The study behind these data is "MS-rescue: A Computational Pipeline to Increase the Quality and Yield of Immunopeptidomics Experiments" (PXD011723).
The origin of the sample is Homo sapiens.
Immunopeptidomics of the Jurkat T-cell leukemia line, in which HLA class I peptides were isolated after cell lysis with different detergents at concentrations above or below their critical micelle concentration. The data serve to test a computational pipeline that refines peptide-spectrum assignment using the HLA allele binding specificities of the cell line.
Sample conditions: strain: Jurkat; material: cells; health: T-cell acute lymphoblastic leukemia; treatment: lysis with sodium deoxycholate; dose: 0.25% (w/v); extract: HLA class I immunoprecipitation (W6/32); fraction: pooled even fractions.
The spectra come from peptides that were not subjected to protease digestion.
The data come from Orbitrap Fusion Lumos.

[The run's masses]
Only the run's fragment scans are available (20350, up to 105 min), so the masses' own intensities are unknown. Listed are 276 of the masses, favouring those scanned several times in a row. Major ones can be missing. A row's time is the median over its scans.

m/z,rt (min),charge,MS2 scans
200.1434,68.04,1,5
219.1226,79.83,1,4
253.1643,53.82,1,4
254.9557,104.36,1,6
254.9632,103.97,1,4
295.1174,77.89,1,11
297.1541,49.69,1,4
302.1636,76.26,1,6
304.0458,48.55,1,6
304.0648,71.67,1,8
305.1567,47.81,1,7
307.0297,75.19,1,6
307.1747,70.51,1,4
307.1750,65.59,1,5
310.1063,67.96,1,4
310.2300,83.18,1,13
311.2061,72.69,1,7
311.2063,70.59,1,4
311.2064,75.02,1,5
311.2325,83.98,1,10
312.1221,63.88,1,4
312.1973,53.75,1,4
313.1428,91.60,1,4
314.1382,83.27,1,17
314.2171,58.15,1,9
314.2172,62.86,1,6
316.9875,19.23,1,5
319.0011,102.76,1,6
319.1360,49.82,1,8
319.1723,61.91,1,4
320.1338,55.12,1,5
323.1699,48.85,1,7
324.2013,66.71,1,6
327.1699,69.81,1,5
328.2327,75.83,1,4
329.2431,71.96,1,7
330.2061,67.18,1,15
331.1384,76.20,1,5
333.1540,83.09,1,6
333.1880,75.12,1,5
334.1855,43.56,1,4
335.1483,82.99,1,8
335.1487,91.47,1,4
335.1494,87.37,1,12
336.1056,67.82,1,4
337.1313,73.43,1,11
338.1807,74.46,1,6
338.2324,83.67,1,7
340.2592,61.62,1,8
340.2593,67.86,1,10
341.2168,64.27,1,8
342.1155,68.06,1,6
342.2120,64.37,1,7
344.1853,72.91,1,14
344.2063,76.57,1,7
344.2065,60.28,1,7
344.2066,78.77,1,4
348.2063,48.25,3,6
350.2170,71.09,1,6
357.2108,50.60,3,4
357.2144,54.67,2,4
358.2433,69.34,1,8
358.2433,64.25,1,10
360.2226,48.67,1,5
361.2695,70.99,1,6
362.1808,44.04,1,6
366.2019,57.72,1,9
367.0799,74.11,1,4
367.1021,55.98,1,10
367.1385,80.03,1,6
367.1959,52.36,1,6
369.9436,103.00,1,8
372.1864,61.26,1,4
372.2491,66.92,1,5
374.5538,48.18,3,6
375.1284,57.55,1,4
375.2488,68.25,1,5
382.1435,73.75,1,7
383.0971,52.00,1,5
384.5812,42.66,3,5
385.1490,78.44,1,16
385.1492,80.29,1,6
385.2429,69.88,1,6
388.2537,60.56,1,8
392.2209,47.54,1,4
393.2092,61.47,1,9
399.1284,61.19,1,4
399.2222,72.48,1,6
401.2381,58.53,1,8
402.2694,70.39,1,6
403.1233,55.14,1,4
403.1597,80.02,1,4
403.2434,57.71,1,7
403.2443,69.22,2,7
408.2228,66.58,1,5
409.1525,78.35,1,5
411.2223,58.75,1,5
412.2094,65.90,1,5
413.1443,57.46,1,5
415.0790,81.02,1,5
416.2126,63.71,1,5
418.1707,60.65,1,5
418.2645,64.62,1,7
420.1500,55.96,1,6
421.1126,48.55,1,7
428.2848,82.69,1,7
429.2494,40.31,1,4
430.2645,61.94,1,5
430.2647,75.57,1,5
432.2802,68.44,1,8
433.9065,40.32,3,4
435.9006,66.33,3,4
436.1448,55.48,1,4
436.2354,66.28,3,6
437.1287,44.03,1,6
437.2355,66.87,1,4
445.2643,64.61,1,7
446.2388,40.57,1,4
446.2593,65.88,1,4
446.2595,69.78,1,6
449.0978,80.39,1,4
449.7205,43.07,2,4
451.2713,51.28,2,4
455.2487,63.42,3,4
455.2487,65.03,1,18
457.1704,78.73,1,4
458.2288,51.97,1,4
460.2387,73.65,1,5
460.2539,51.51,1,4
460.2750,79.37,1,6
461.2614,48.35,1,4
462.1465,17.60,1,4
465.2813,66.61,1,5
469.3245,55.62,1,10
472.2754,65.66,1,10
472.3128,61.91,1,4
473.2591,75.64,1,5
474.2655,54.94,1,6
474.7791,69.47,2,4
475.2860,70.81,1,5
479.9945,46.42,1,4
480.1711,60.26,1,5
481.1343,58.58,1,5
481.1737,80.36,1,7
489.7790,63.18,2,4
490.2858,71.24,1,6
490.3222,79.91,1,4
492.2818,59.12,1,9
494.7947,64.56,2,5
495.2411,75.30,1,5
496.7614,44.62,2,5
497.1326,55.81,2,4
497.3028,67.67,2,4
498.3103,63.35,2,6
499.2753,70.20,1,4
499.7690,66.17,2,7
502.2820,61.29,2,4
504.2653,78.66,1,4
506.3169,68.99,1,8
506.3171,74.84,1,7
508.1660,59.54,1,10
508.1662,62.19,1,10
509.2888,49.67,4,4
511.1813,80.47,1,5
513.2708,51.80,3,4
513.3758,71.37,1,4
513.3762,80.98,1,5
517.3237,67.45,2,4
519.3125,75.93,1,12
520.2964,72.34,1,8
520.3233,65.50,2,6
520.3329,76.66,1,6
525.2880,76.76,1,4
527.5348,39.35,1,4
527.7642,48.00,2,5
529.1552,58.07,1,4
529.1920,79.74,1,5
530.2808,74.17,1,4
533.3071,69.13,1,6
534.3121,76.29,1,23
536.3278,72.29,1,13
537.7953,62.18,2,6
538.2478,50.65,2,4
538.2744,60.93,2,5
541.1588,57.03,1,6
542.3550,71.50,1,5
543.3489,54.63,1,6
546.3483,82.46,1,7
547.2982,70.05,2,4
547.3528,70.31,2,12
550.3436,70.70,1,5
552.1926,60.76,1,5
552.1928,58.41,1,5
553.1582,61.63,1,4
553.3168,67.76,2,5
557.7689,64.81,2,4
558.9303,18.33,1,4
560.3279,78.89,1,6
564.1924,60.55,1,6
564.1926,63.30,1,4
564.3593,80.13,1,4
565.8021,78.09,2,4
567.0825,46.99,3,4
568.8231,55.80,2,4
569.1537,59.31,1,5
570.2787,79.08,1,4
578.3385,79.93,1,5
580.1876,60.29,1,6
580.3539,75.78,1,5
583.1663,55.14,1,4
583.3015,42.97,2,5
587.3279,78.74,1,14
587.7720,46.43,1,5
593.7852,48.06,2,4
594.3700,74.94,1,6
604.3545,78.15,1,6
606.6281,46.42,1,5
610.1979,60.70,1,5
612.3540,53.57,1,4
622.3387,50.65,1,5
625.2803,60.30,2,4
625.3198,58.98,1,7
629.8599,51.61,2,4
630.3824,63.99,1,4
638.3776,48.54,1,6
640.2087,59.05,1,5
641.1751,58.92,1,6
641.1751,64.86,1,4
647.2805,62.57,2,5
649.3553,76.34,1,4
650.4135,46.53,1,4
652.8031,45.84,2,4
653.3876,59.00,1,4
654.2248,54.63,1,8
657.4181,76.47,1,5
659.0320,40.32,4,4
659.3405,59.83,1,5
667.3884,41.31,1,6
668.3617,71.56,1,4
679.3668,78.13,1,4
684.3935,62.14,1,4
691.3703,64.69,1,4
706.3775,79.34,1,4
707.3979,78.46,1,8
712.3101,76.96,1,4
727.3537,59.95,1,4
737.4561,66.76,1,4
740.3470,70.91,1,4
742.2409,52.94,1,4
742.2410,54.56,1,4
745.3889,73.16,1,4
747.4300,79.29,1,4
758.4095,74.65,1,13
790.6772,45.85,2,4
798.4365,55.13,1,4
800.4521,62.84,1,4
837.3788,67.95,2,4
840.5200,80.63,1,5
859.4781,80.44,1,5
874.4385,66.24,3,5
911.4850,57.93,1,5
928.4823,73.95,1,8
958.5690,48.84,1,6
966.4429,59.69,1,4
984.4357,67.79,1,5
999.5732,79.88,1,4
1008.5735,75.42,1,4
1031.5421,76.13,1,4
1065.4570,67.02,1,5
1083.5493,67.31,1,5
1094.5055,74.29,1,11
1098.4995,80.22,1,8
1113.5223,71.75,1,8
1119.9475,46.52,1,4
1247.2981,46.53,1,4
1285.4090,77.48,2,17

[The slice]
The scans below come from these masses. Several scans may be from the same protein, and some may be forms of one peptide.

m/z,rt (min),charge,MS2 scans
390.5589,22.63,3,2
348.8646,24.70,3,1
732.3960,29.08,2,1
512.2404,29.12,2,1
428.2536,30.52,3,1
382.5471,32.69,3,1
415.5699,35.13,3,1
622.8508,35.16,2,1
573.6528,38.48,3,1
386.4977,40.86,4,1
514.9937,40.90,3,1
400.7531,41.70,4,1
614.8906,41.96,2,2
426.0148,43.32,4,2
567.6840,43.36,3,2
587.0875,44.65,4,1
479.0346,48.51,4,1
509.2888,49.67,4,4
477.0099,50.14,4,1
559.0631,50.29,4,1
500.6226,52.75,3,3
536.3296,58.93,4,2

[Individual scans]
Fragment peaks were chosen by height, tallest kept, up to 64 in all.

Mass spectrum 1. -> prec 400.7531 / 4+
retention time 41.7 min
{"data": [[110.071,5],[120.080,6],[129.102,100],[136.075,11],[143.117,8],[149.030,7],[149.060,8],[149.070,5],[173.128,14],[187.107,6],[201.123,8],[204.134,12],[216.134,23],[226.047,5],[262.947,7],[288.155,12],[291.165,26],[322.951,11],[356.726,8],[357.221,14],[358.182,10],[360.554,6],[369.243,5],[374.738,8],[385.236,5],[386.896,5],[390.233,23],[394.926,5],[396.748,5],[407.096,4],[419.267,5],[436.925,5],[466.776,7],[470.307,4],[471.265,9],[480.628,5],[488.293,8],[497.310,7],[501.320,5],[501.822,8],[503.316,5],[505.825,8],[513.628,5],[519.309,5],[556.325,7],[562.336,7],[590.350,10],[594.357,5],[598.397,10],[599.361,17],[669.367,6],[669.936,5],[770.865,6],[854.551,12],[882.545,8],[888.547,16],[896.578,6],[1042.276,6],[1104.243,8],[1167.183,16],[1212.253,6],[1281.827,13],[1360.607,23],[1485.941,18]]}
Assignments: {"y2-NH3+": 187.107, "y2+": 204.134, "y3+": 291.165, "b6++": 356.726, "internal-SRI": 357.221, "b3+": 358.182, "b7++": 385.236, "y4+": 390.233, "b4+": 471.265, "b9-NH3++": 497.310, "y10++": 501.320, "y5+": 503.316, "b9++": 505.825, "y6+": 590.350, "b5+": 599.361, "a8+": 854.551, "b8+": 882.545, "y9+": 888.547, "y14+": 1485.941}
Best hit: NSRIKLGLKSLVSKG
How sure: 50%
Also possible: NSRIKLGIKSLVSKG [50%]
Leucine and isoleucine cannot be told apart here.
Protein: Histone H1.5 (H1-5, P16401) (or a close relative)

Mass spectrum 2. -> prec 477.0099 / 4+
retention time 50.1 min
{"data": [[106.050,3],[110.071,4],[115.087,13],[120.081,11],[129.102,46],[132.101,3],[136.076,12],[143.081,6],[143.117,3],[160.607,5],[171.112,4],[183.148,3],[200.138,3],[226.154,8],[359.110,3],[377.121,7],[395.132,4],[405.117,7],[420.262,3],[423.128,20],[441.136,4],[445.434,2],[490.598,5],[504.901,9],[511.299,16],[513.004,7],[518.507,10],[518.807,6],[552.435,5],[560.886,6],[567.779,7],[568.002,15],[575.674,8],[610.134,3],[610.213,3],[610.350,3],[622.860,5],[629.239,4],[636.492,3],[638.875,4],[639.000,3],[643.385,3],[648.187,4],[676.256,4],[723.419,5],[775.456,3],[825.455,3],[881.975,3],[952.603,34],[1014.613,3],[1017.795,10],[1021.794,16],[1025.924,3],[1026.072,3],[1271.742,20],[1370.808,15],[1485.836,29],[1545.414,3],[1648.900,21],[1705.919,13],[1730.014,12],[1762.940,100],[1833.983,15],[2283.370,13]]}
Assignments: {"a2+": 115.087, "y1+": 132.101, "imm Y": 136.076, "b2+": 143.081, "y2-H2O+": 171.112, "y16++": 881.975, "y9+": 1014.613, "y11+": 1271.742, "y12+": 1370.808, "y13+": 1485.836, "y14+": 1648.900, "y15+": 1705.919, "y16+": 1762.940, "y17+": 1833.983}
Best hit: AAGGYDVEKNNSRIKLGL
How sure: 99%
Protein: Histone H1.5 (H1-5, P16401)

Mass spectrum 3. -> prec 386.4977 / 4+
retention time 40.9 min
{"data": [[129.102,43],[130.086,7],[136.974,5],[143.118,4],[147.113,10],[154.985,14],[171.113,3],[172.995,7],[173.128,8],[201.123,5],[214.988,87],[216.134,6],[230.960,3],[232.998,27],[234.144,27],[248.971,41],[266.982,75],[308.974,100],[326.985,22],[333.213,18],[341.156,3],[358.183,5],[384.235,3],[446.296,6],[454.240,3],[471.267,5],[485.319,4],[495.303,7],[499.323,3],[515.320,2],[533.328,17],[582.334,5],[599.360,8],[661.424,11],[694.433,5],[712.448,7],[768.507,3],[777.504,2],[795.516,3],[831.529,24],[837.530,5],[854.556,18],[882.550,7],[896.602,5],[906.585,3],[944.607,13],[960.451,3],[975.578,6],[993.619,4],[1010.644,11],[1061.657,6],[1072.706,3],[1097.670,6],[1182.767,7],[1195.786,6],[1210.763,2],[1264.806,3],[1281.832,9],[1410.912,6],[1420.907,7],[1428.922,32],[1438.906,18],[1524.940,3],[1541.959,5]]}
Assignments: {"y1-H2O+": 129.102, "y1-NH3+": 130.086, "y1+": 147.113, "y2-H2O+": 216.134, "y2+": 234.144, "y3+": 333.213, "b3-NH3+": 341.156, "b3+": 358.183, "y4+": 446.296, "b4-NH3+": 454.240, "b4+": 471.267, "internal-SRIK": 485.319, "y5-H2O+": 515.320, "y5+": 533.328, "b5-NH3+": 582.334, "b5+": 599.360, "y6+": 661.424, "b6-H2O+": 694.433, "b6+": 712.448, "y8+": 831.529, "a8+": 854.556, "b8+": 882.550, "y9+": 944.607, "b9-NH3+": 993.619, "b9+": 1010.644, "y10+": 1072.706, "b10+": 1097.670, "a11+": 1182.767, "b11+": 1210.763, "y13-H2O+": 1410.912, "y13+": 1428.922}
Best hit: NSRIKLGLKSLVSK
How sure: 50%
Also possible: NSRIKLGIKSLVSK [50%]
Leucine and isoleucine cannot be told apart here.
Protein: Histone H1.5 (H1-5, P16401) (or a close relative)

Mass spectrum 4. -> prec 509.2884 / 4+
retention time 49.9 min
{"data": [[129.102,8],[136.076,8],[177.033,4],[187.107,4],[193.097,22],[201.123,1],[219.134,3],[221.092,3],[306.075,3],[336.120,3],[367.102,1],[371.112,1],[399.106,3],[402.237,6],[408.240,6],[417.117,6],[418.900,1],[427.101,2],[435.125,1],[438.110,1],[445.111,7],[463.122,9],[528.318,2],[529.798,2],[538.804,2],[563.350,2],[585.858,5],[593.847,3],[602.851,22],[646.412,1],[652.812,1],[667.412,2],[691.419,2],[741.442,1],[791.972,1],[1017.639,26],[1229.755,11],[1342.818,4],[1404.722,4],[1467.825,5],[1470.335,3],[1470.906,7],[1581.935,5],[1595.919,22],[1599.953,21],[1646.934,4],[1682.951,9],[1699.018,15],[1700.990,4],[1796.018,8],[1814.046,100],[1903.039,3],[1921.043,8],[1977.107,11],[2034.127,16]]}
Assignments: {"imm Y": 136.076, "a2+": 193.097, "y2-H2O+": 201.123, "y2+": 219.134, "b2+": 221.092, "b3+": 336.120, "y14-NH3++": 791.972, "y12+": 1342.818, "b12+": 1404.722, "y13+": 1470.906, "y14-H2O+": 1581.935, "y14+": 1599.953, "y15+": 1699.018, "y16+": 1814.046, "b17+": 1903.039, "y17+": 1977.107, "precursor+": 2034.127}
Best hit: GYDVEKNNSRIKLGLKSL
How sure: 50%
Also possible: GYDVEKNNSRIKLGIKSL [50%]
Leucine and isoleucine cannot be told apart here.
Protein: Histone H1.5 (H1-5, P16401) (or a close relative)

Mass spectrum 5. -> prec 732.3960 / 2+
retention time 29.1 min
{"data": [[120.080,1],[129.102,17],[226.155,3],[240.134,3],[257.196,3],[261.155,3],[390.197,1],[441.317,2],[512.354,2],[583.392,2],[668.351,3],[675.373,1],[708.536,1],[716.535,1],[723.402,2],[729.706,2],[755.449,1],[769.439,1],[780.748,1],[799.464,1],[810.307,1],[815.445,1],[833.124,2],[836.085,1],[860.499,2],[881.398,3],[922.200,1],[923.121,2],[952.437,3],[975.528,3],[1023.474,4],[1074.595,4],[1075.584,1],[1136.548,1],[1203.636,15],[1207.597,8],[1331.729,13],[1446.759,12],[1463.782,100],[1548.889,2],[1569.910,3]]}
Assignments: {"b2+": 257.196, "y2+": 261.155, "y3+": 390.197, "b4+": 441.317, "b5+": 512.354, "b6+": 583.392, "y13++": 668.351, "b9+": 860.499, "y8+": 881.398, "y9+": 952.437, "b10+": 975.528, "y10+": 1023.474, "b11+": 1074.595, "y11+": 1136.548, "b12+": 1203.636, "y12+": 1207.597, "b13+": 1331.729, "precursor+": 1463.782}
Best hit: KKALAAGGYDVEKN
How sure: 99%
Protein: Histone H1.5 (H1-5, P16401)

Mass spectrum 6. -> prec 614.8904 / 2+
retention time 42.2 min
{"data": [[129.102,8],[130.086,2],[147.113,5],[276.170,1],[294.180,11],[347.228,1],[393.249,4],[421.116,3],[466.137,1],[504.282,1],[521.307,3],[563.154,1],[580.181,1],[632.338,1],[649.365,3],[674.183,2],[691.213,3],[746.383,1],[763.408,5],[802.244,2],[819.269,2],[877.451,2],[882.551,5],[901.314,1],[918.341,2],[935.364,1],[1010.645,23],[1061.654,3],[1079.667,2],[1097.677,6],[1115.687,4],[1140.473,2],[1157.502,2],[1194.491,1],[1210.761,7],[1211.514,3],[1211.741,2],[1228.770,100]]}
Assignments: {"y3+": 347.228, "b8+": 882.551, "b9+": 1010.645, "b10-H2O+": 1079.667, "b10+": 1097.677, "precursor+": 1228.770}
Best hit: NSRIKLGLKSL
How sure: 45%
Also possible: NSRIKLGIKSL [45%]
Leucine and isoleucine cannot be told apart here.
Protein: Histone H1.5 (H1-5, P16401) (or a close relative)

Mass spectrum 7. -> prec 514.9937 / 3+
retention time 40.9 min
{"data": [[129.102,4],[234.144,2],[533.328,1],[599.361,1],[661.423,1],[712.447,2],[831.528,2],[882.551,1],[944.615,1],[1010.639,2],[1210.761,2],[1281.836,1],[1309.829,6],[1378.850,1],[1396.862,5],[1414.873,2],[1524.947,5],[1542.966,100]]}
Assignments: {"y1-H2O+": 129.102, "y2+": 234.144, "y5+": 533.328, "b5+": 599.361, "y6+": 661.423, "b6+": 712.447, "y8+": 831.528, "b8+": 882.551, "y9+": 944.615, "b9+": 1010.639, "b11+": 1210.761, "a12+": 1281.836, "b12+": 1309.829, "b13-H2O+": 1378.850, "b13+": 1396.862, "precursor+": 1542.966}
Best hit: NSRIKLGLKSLVSK
How sure: 50%
Also possible: NSRIKLGIKSLVSK [50%]
Leucine and isoleucine cannot be told apart here.
Protein: Histone H1.5 (H1-5, P16401) (or a close relative)

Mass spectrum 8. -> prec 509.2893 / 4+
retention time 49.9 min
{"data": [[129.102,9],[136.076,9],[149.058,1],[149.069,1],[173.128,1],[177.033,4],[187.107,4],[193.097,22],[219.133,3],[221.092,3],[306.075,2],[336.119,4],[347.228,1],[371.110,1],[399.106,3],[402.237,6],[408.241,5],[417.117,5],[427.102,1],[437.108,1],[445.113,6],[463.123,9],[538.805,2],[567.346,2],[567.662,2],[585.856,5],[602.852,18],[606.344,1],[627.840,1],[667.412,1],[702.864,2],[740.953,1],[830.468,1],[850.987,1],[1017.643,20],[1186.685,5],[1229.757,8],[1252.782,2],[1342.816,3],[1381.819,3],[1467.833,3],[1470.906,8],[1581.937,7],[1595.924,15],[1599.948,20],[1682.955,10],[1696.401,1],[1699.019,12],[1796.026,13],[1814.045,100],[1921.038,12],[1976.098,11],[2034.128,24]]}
Assignments: {"imm Y": 136.076, "a2+": 193.097, "y2+": 219.133, "b2+": 221.092, "b3+": 336.119, "y3+": 347.228, "b12++": 702.864, "y12+": 1342.816, "y13+": 1470.906, "y14-H2O+": 1581.937, "y14+": 1599.948, "y15+": 1699.019, "y16-H2O+": 1796.026, "y16+": 1814.045, "precursor+": 2034.128}
Best hit: GYDVEKNNSRIKLGLKSL
How sure: 45%
Also possible: GYDVEKNNSRIKLGIKSL [45%]
Leucine and isoleucine cannot be told apart here.
Protein: Histone H1.5 (H1-5, P16401) (or a close relative)

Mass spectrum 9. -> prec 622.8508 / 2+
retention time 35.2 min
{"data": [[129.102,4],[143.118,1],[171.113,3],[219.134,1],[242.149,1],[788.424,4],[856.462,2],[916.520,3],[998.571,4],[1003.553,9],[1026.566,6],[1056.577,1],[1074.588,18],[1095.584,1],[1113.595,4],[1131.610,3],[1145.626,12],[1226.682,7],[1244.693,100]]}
Assignments: {"a2+": 143.118, "b2+": 171.113, "y2+": 219.134, "b3+": 242.149, "y7+": 788.424, "b8+": 856.462, "y8+": 916.520, "a10+": 998.571, "y9+": 1003.553, "b10+": 1026.566, "y10-H2O+": 1056.577, "y10+": 1074.588, "b11-H2O+": 1095.584, "b11+": 1113.595, "y11+": 1145.626, "precursor+": 1244.693}
Best hit: VAASKERNGLSL
How sure: 99%
Protein: Histone H1.5 (H1-5, P16401)

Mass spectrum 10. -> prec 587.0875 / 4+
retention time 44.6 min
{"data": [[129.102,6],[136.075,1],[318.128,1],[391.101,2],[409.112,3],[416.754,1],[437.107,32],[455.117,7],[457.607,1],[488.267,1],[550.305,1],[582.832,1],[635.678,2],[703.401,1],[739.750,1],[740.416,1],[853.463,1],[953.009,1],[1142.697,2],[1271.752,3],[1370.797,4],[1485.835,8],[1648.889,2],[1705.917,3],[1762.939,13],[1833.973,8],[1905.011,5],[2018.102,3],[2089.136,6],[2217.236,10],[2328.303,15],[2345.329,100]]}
Compared with scan 2, this peptide measures about 440.31 Da heavier. Recurring here: that scan's y11+, y12+, y13+, y14+, y15+, y16+ and y17+.
Assignments: {"b2++": 129.102, "imm Y": 136.075, "y12+++": 457.607, "b10++": 488.267, "y14+++": 550.305, "precursor-NH3++++": 582.832, "y18+++": 635.678, "y21+++": 739.750, "y15++": 853.463, "y18++": 953.009, "y10+": 1142.697, "y11+": 1271.752, "y12+": 1370.797, "y13+": 1485.835, "y14+": 1648.889, "y15+": 1705.917, "y16+": 1762.939, "y17+": 1833.973, "y18+": 1905.011, "y19+": 2018.102, "y20+": 2089.136, "y21+": 2217.236, "precursor+": 2345.329}
Best hit: KKALAAGGYDVEKNNSRIKLGL
How sure: 99%
Protein: Histone H1.5 (H1-5, P16401)

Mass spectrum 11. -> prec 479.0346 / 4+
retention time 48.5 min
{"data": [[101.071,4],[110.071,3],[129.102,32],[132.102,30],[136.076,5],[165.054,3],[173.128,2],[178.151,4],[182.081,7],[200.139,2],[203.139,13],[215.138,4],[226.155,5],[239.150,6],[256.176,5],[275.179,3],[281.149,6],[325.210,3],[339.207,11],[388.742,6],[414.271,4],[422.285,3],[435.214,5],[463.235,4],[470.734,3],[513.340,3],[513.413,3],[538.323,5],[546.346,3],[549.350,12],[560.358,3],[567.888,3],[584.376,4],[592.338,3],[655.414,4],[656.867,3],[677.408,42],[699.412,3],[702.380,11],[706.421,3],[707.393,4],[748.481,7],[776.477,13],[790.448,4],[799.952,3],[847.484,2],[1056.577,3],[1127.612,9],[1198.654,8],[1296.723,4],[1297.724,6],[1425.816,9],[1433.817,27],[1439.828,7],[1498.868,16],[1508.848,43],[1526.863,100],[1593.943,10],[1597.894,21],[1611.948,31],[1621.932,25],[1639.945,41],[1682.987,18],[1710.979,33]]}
Assignments: {"y1+": 132.102, "internal-KA": 200.139, "y2+": 203.139, "b2+": 215.138, "b4+": 414.271, "b5+": 513.340, "b6+": 584.376, "b7+": 655.414, "y13-NH3++": 656.867, "b17-NH3++": 847.484, "b14+": 1439.828, "a15+": 1498.868, "b15-H2O+": 1508.848, "b15+": 1526.863, "a16+": 1611.948, "b16-H2O+": 1621.932, "b16+": 1639.945, "a17+": 1682.987, "b17+": 1710.979}
Best hit: ITKAVAASKERNGLSLAAL
How sure: 99%
Protein: Histone H1.5 (H1-5, P16401)

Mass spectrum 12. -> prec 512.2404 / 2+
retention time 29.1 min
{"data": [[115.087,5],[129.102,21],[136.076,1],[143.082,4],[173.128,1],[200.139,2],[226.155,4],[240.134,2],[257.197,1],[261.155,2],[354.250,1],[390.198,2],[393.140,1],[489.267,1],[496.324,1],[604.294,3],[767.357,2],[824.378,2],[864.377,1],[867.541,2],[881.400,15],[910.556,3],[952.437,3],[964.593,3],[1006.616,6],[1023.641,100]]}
Relative to scan 5, the neutral mass is about 440.31 Da lighter. Recurring here: scan 5's y2+, y3+, y8+ and y9+. Shifted by that mass: scan 5's b6+ to 143.082 (b2+ here).
Assignments: {"a2+": 115.087, "imm Y": 136.076, "b2+": 143.082, "y2+": 261.155, "y3+": 390.198, "internal-GGYD": 393.140, "y4+": 489.267, "y5+": 604.294, "y6+": 767.357, "y7+": 824.378, "y8-NH3+": 864.377, "y8+": 881.400, "y9+": 952.437}
Best hit: AAGGYDVEKN
How sure: 99%
Protein: Histone H1.5 (H1-5, P16401)

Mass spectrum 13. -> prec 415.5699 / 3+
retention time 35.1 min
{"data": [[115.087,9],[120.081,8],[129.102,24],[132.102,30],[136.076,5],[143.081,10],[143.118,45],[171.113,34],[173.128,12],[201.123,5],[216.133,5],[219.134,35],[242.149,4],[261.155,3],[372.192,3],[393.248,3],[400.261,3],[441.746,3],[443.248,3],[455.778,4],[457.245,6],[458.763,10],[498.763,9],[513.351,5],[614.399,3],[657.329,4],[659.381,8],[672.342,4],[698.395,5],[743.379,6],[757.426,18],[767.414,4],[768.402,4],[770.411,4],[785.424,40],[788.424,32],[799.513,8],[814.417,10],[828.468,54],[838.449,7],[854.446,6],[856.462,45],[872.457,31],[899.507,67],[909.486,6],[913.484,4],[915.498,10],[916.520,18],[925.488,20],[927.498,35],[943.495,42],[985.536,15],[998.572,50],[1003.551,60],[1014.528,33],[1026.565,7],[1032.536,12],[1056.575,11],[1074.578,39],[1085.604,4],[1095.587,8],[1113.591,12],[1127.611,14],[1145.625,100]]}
Same neutral mass as scan 9, in a different charge state and at about the same time. The peaks in common include that scan's b8+, b10+, b11+, y2+, y7+, y8+, y9+ and y11+.
Assignments: {"internal-AA-CO": 115.087, "y1+": 132.102, "internal-AA": 143.081, "a2+": 143.118, "b2+": 171.113, "y2-H2O+": 201.123, "internal-SK": 216.133, "y2+": 219.134, "b3+": 242.149, "b9++": 457.245, "y8++": 458.763, "y6+": 659.381, "y7-H2O+": 770.411, "y7+": 788.424, "a8+": 828.468, "b8-H2O+": 838.449, "b8+": 856.462, "b9+": 913.484, "y8+": 916.520, "y9-H2O+": 985.536, "a10+": 998.572, "y9+": 1003.551, "b10+": 1026.565, "y10-H2O+": 1056.575, "a11+": 1085.604, "b11-H2O+": 1095.587, "b11+": 1113.591, "y11-H2O+": 1127.611, "y11+": 1145.625}
Best hit: VAASKERNGLSL
How sure: 99%
Protein: Histone H1.5 (H1-5, P16401)

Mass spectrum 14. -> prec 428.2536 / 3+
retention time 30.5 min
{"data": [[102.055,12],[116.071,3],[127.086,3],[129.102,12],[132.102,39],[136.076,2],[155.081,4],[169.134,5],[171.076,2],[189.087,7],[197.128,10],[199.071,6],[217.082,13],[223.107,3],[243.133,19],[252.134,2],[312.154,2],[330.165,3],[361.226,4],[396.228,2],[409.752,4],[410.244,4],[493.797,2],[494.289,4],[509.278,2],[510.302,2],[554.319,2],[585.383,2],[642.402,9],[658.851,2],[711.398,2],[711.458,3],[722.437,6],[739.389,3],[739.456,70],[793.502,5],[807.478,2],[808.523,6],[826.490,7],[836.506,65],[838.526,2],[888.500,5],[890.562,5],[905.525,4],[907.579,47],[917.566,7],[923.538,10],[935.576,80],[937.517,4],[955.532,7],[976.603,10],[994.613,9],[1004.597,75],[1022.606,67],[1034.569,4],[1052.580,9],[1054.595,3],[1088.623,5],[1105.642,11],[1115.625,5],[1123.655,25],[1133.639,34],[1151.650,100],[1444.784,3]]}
Assignments: {"imm E": 102.055, "internal-GP-CO": 127.086, "y1+": 132.102, "internal-GP": 155.081, "internal-PV-CO": 169.134, "internal-SE-CO": 189.087, "internal-PV": 197.128, "internal-SE-H2O": 199.071, "internal-SE": 217.082, "y2-H2O+": 243.133, "internal-GPP": 252.134, "y3-H2O+": 330.165, "b7-H2O++": 361.226, "b8-H2O++": 409.752, "b8-NH3++": 410.244, "b5+": 585.383, "b6+": 642.402, "a7+": 711.458, "b7-NH3+": 722.437, "b7+": 739.456, "b8+": 836.506, "a9+": 907.579, "b9-H2O+": 917.566, "b9+": 935.576, "a10+": 994.613, "b10-H2O+": 1004.597, "b10+": 1022.606, "a11+": 1123.655, "b11-H2O+": 1133.639, "b11+": 1151.650}
Best hit: KRKATGPPVSEL
How sure: 99%
Protein: Histone H1.5 (H1-5, P16401)

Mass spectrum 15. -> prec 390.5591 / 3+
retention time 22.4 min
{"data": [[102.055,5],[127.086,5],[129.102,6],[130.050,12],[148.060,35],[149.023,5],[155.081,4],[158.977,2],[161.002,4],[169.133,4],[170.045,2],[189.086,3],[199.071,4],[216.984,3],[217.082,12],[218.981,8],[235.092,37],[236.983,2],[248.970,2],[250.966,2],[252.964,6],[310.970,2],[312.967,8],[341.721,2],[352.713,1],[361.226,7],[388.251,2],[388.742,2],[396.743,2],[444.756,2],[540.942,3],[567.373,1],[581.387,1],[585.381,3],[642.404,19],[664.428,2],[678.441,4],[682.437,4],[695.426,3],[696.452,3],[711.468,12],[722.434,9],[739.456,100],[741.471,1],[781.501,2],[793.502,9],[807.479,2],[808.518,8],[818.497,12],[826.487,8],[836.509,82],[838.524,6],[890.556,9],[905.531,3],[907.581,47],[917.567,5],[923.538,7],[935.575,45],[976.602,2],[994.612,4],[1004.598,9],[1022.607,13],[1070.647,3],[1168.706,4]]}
Relative to scan 14, this peptide measures about 113.08 Da lighter. Shared peaks include scan 14's b5+, b6+, b7+, b8+, b9+ and b10+.
Assignments: {"imm E": 102.055, "internal-GP-CO": 127.086, "y1-H2O+": 130.050, "y1+": 148.060, "internal-GP": 155.081, "y2-H2O+": 217.082, "y2+": 235.092, "b7-H2O++": 361.226, "b5-H2O+": 567.373, "b5+": 585.381, "b6+": 642.404, "b7-NH3+": 722.434, "b7+": 739.456, "a8+": 808.518, "b8-H2O+": 818.497, "b8+": 836.509, "a9+": 907.581, "b9-H2O+": 917.567, "b9+": 935.575, "a10+": 994.612, "b10-H2O+": 1004.598, "b10+": 1022.607}
Best hit: KRKATGPPVSE
How sure: 99%
Protein: Histone H1.5 (H1-5, P16401)

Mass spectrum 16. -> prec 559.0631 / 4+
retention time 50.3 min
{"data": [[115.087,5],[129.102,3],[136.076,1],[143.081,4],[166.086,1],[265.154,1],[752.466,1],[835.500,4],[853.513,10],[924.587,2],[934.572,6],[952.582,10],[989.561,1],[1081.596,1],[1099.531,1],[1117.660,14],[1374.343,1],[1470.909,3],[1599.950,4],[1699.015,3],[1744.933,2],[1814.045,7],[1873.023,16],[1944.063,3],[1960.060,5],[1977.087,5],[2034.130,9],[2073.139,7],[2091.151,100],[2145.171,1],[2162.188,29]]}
Against scan 2, the neutral mass is about 328.21 Da heavier. Shared peaks include scan 2's b2+. Shifted by that mass: that scan's y11+ to 1599.950 (y14+ here), y12+ to 1699.015 (y15+ here), y13+ to 1814.045 (y16+ here), y15+ to 2034.130 (y18+ here), y16+ to 2091.151 (y19+ here).
Assignments: {"a2+": 115.087, "imm Y": 136.076, "b2+": 143.081, "y20++": 1081.596, "y13+": 1470.909, "y14+": 1599.950, "y15+": 1699.015, "y16+": 1814.045, "y18+": 2034.130, "y19-H2O+": 2073.139, "y19+": 2091.151, "y20-NH3+": 2145.171, "y20+": 2162.188}
Best hit: AAGGYDVEKNNSRIKLGLKSL
How sure: 90%
Protein: Histone H1.5 (H1-5, P16401)

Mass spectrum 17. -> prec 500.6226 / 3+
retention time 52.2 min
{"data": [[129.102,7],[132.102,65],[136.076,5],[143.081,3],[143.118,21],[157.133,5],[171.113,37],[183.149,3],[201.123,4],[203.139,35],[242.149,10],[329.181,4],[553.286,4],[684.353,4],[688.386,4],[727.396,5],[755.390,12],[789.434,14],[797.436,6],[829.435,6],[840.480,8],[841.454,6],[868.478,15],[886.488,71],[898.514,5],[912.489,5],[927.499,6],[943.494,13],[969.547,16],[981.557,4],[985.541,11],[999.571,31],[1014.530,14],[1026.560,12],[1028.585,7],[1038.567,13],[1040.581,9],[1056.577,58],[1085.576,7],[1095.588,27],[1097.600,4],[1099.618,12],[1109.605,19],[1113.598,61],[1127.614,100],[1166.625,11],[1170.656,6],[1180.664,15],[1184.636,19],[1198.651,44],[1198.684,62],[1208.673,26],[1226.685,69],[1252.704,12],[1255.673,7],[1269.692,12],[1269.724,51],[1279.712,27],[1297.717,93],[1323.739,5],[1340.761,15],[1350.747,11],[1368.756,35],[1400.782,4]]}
Compared with scan 13, the neutral mass is about 255.16 Da heavier. Shared peaks include that scan's b2+, b3+, b10+, b11+ and y1+. Moved by the same mass: scan 13's y11+ to 1400.782 (y14+ here).
Assignments: {"y1+": 132.102, "internal-AA": 143.081, "a2+": 143.118, "b2+": 171.113, "internal-LS": 201.123, "y2+": 203.139, "b3+": 242.149, "b4+": 329.181, "b10+": 1026.560, "b11-H2O+": 1095.588, "b11+": 1113.598, "a12+": 1198.684, "b12-H2O+": 1208.673, "b12+": 1226.685, "a13+": 1269.724, "b13-H2O+": 1279.712, "b13+": 1297.717, "a14+": 1340.761, "b14-H2O+": 1350.747, "b14+": 1368.756, "y14+": 1400.782}
Best hit: VAASKERNGLSLAAL
How sure: 99%
Protein: Histone H1.5 (H1-5, P16401)

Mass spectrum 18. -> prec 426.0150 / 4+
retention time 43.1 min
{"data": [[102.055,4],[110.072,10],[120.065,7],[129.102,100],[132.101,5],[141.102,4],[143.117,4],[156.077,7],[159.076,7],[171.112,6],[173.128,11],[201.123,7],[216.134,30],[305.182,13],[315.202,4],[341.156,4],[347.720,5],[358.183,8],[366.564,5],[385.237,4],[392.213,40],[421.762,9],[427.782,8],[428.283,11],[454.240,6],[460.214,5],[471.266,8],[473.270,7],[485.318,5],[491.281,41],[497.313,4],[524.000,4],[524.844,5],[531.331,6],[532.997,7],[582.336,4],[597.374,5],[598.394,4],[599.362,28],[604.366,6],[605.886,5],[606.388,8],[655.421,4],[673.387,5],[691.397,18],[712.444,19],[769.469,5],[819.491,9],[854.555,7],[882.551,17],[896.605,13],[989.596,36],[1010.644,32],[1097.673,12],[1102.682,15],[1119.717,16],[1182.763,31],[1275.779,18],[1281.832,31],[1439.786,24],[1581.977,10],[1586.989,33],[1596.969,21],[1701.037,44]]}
Assignments: {"y1-H2O+": 102.055, "y1+": 120.065, "internal-LG-CO": 143.117, "y2-H2O+": 159.076, "internal-LG": 171.112, "internal-SL-CO": 173.128, "internal-SL": 201.123, "internal-KS": 216.134, "y3+": 305.182, "internal-VSK": 315.202, "b3-NH3+": 341.156, "b6-H2O++": 347.720, "b3+": 358.183, "b10+++": 366.564, "b7++": 385.237, "y4+": 392.213, "precursor-NH3++++": 421.762, "internal-KSLV": 428.283, "b4-NH3+": 454.240, "b4+": 471.266, "y5-H2O+": 473.270, "internal-SRIK": 485.318, "y5+": 491.281, "b9-NH3++": 497.313, "b5-NH3+": 582.336, "b11-NH3++": 597.374, "b5+": 599.362, "y6+": 604.366, "b11++": 605.886, "b12++": 655.421, "y7-H2O+": 673.387, "y7+": 691.397, "b6+": 712.444, "b7+": 769.469, "y8+": 819.491, "a8+": 854.555, "b8+": 882.551, "y10+": 989.596, "b9+": 1010.644, "b10+": 1097.673, "y11+": 1102.682, "b15+": 1581.977, "y15+": 1586.989, "precursor+": 1701.037}
Best hit: NSRIKLGLKSLVSKGT
How sure: 50%
Also possible: NSRIKLGIKSLVSKGT [50%]
Leucine and isoleucine cannot be told apart here.
Protein: Histone H1.5 (H1-5, P16401) (or a close relative)

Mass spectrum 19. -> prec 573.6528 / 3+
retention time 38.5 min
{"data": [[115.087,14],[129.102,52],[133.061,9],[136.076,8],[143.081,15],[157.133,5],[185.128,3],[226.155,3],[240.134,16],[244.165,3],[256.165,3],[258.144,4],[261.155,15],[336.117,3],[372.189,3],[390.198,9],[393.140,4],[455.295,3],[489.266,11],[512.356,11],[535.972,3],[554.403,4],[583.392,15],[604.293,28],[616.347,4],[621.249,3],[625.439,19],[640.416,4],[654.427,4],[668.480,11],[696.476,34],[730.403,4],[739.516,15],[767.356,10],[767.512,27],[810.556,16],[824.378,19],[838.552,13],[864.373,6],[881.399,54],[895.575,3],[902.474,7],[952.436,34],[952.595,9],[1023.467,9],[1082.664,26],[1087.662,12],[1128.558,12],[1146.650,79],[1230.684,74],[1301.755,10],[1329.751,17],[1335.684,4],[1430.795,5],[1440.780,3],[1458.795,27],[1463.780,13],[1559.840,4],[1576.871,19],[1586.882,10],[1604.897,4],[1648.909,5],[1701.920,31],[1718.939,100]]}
Compared with scan 5, this peptide measures about 255.16 Da heavier. Shared peaks include that scan's y2+, y3+, y8+, y9+ and y10+. Shifted by that mass: scan 5's b2+ to 512.356 (b5+ here), b4+ to 696.476 (b7+ here), b5+ to 767.512 (b8+ here), b6+ to 838.552 (b9+ here), b10+ to 1230.684 (b13+ here).
Assignments: {"a2+": 115.087, "y1+": 133.061, "imm Y": 136.076, "b2+": 143.081, "internal-AL-CO": 157.133, "internal-AL": 185.128, "internal-EK-H2O": 240.134, "b3+": 256.165, "internal-EK": 258.144, "y2+": 261.155, "internal-GYD": 336.117, "y3-H2O+": 372.189, "y3+": 390.198, "internal-GGYD": 393.140, "y4+": 489.266, "b5+": 512.356, "b6+": 583.392, "y5+": 604.293, "a7+": 668.480, "b7+": 696.476, "a8+": 739.516, "y6+": 767.356, "b8+": 767.512, "a9+": 810.556, "y7+": 824.378, "b9+": 838.552, "y8-NH3+": 864.373, "y8+": 881.399, "b10+": 895.575, "y9+": 952.436, "b11+": 952.595, "y10+": 1023.467, "b13+": 1230.684, "a14+": 1301.755, "b14+": 1329.751, "y13+": 1335.684, "a15+": 1430.795, "b15-H2O+": 1440.780, "b15+": 1458.795, "y14+": 1463.780, "y15-NH3+": 1559.840, "y15+": 1576.871, "b16+": 1586.882, "precursor+": 1718.939}
Best hit: AALKKALAAGGYDVEKN
How sure: 99%
Protein: Histone H1.5 (H1-5, P16401)

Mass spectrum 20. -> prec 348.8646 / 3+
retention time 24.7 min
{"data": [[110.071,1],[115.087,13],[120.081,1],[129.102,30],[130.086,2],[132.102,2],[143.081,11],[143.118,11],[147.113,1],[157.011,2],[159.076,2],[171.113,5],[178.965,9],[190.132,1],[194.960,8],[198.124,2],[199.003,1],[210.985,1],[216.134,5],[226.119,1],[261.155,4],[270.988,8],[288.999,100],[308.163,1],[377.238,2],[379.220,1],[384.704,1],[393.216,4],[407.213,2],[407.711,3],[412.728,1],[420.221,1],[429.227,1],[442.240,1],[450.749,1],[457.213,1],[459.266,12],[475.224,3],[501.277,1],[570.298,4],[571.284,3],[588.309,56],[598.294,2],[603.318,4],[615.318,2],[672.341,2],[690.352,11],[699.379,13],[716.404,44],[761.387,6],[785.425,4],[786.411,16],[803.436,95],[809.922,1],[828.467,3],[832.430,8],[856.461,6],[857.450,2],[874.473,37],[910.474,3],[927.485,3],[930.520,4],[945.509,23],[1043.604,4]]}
Against scan 9, this peptide measures about 200.12 Da lighter. Recurring here: that scan's b2+ and b8+. Moved by the same mass: that scan's y7+ to 588.309 (y5+ here), y8+ to 716.404 (y6+ here), y9+ to 803.436 (y7+ here), y10+ to 874.473 (y8+ here), y11+ to 945.509 (y9+ here).
Assignments: {"internal-AA-CO": 115.087, "y1+": 132.102, "internal-AA": 143.081, "a2+": 143.118, "internal-AS": 159.076, "b2+": 171.113, "internal-SK-H2O": 198.124, "internal-SK": 216.134, "y7-H2O++": 393.216, "b8-NH3++": 420.221, "y8-NH3++": 429.227, "y4-NH3+": 442.240, "internal-ERNG": 457.213, "y4+": 459.266, "internal-SKER": 501.277, "y5-H2O+": 570.298, "y5-NH3+": 571.284, "y5+": 588.309, "y6-NH3+": 699.379, "y6+": 716.404, "y7-H2O+": 785.425, "y7-NH3+": 786.411, "y7+": 803.436, "a8+": 828.467, "b8+": 856.461, "y8-NH3+": 857.450, "y8+": 874.473, "y9+": 945.509}
Best hit: VAASKERNGL
How sure: 99%
Protein: Histone H1.5 (H1-5, P16401)

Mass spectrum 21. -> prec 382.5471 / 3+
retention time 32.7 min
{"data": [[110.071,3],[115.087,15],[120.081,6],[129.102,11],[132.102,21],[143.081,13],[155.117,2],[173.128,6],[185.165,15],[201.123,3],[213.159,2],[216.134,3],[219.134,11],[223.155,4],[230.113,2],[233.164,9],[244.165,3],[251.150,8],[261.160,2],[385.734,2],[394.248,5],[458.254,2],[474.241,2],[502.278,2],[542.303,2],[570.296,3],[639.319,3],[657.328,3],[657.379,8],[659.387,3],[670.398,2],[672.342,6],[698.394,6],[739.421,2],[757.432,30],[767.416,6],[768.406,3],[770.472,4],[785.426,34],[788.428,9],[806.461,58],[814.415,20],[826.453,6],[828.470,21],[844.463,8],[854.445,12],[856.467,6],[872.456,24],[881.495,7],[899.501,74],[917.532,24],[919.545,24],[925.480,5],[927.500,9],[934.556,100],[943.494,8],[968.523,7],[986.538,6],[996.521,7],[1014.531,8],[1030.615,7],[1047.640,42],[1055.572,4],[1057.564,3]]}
Compared with scan 9, this peptide measures about 99.07 Da lighter. The peaks in common include scan 9's y2+ and y7+. Shifted by that mass: that scan's b3+ to 143.081 (b2+ here), b10+ to 927.500 (b9+ here), b11+ to 1014.531 (b10+ here).
Assignments: {"a2+": 115.087, "y1+": 132.102, "b2+": 143.081, "y2-H2O+": 201.123, "y2+": 219.134, "b3+": 230.113, "y9++": 502.278, "y6+": 659.387, "y7+": 788.428, "b8+": 814.415, "y8-NH3+": 899.501, "b9+": 927.500, "a10+": 986.538, "b10-H2O+": 996.521, "b10+": 1014.531, "y10-NH3+": 1057.564}
Best hit: AASKERNGLSL
How sure: 99%
Protein: Histone H1.5 (H1-5, P16401)

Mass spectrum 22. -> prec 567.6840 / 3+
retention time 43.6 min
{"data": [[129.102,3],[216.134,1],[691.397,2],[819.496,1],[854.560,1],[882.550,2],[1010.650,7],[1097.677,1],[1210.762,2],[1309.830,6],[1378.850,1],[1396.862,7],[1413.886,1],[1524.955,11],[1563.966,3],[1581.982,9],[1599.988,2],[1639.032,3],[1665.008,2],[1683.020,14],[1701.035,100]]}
Assignments: {"y7+": 691.397, "y8+": 819.496, "a8+": 854.560, "b8+": 882.550, "b9+": 1010.650, "b10+": 1097.677, "b11+": 1210.762, "b12+": 1309.830, "b13-H2O+": 1378.850, "b13+": 1396.862, "b14+": 1524.955, "b15-H2O+": 1563.966, "b15+": 1581.982, "precursor+": 1701.035}
Best hit: NSRIKLGLKSLVSKGT
How sure: 50%
Also possible: NSRIKLGIKSLVSKGT [50%]
Leucine and isoleucine cannot be told apart here.
Protein: Histone H1.5 (H1-5, P16401) (or a close relative)

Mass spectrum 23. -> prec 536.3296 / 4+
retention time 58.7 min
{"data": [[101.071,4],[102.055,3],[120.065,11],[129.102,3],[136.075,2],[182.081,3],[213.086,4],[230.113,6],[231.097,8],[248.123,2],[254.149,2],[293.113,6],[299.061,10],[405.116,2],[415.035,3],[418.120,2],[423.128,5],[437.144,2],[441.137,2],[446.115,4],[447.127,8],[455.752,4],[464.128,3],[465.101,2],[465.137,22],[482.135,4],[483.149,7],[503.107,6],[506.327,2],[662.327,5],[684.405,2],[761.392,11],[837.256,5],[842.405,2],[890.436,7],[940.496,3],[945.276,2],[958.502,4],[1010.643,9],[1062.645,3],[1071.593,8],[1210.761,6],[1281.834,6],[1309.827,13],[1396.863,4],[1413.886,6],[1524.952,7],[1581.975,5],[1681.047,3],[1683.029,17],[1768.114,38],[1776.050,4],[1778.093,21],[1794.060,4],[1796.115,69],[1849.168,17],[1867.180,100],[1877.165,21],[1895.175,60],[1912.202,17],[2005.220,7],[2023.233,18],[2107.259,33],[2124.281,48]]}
Assignments: {"imm Q": 101.071, "y1-H2O+": 102.055, "y1+": 120.065, "y2-H2O+": 230.113, "y2-NH3+": 231.097, "y2+": 248.123, "b9+": 1010.643, "b11+": 1210.761, "a12+": 1281.834, "b12+": 1309.827, "b13+": 1396.863, "b14+": 1524.952, "b15+": 1581.975, "b16+": 1683.029, "a17+": 1768.114, "b17-H2O+": 1778.093, "b17+": 1796.115, "a18+": 1867.180, "b18-H2O+": 1877.165, "b18+": 1895.175, "b19-H2O+": 2005.220, "b19+": 2023.233}
Best hit: NSRIKLGLKSLVSKGTLVQT
How sure: 50%
Also possible: NSRIKLGIKSLVSKGTLVQT [50%]
Leucine and isoleucine cannot be told apart here.
Protein: Histone H1.5 (H1-5, P16401) (or a close relative)

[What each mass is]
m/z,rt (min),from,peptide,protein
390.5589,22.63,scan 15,KRKATGPPVSE,H1-5
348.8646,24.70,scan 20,VAASKERNGL,H1-5
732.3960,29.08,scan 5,KKALAAGGYDVEKN,H1-5
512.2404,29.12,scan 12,AAGGYDVEKN,H1-5
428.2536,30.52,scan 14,KRKATGPPVSEL,H1-5
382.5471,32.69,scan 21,AASKERNGLSL,H1-5
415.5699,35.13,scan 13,VAASKERNGLSL,H1-5
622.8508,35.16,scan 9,VAASKERNGLSL,H1-5
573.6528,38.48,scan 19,AALKKALAAGGYDVEKN,H1-5
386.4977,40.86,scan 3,NSRIKLGLKSLVSK (I or L uncertain),H1-5 (or a close relative)
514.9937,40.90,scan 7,NSRIKLGLKSLVSK (I or L uncertain),H1-5 (or a close relative)
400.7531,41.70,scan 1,NSRIKLGLKSLVSKG (I or L uncertain),H1-5 (or a close relative)
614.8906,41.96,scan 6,NSRIKLGLKSL (I or L uncertain),H1-5 (or a close relative)
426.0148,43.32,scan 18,NSRIKLGLKSLVSKGT (I or L uncertain),H1-5 (or a close relative)
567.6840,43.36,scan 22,NSRIKLGLKSLVSKGT (I or L uncertain),H1-5 (or a close relative)
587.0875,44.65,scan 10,KKALAAGGYDVEKNNSRIKLGL,H1-5
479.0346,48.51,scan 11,ITKAVAASKERNGLSLAAL,H1-5
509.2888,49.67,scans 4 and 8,GYDVEKNNSRIKLGLKSL (I or L uncertain),H1-5 (or a close relative)
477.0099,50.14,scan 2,AAGGYDVEKNNSRIKLGL,H1-5
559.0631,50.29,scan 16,AAGGYDVEKNNSRIKLGLKSL,H1-5
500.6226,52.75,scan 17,VAASKERNGLSLAAL,H1-5
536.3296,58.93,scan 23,NSRIKLGLKSLVSKGTLVQT (I or L uncertain),H1-5 (or a close relative)

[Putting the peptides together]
- Scans 1, 2, 3, 4, 5, 6, 7, 8, 9, 10, 11, 12, 13, 14, 15, 16, 17, 18, 19, 20, 21, 22 and 23: 19 peptides of Histone H1.5 (H1-5, P16401). These scans cover residues 35-99 of its 226 residues. 6 of the peptides could also come from a close relative.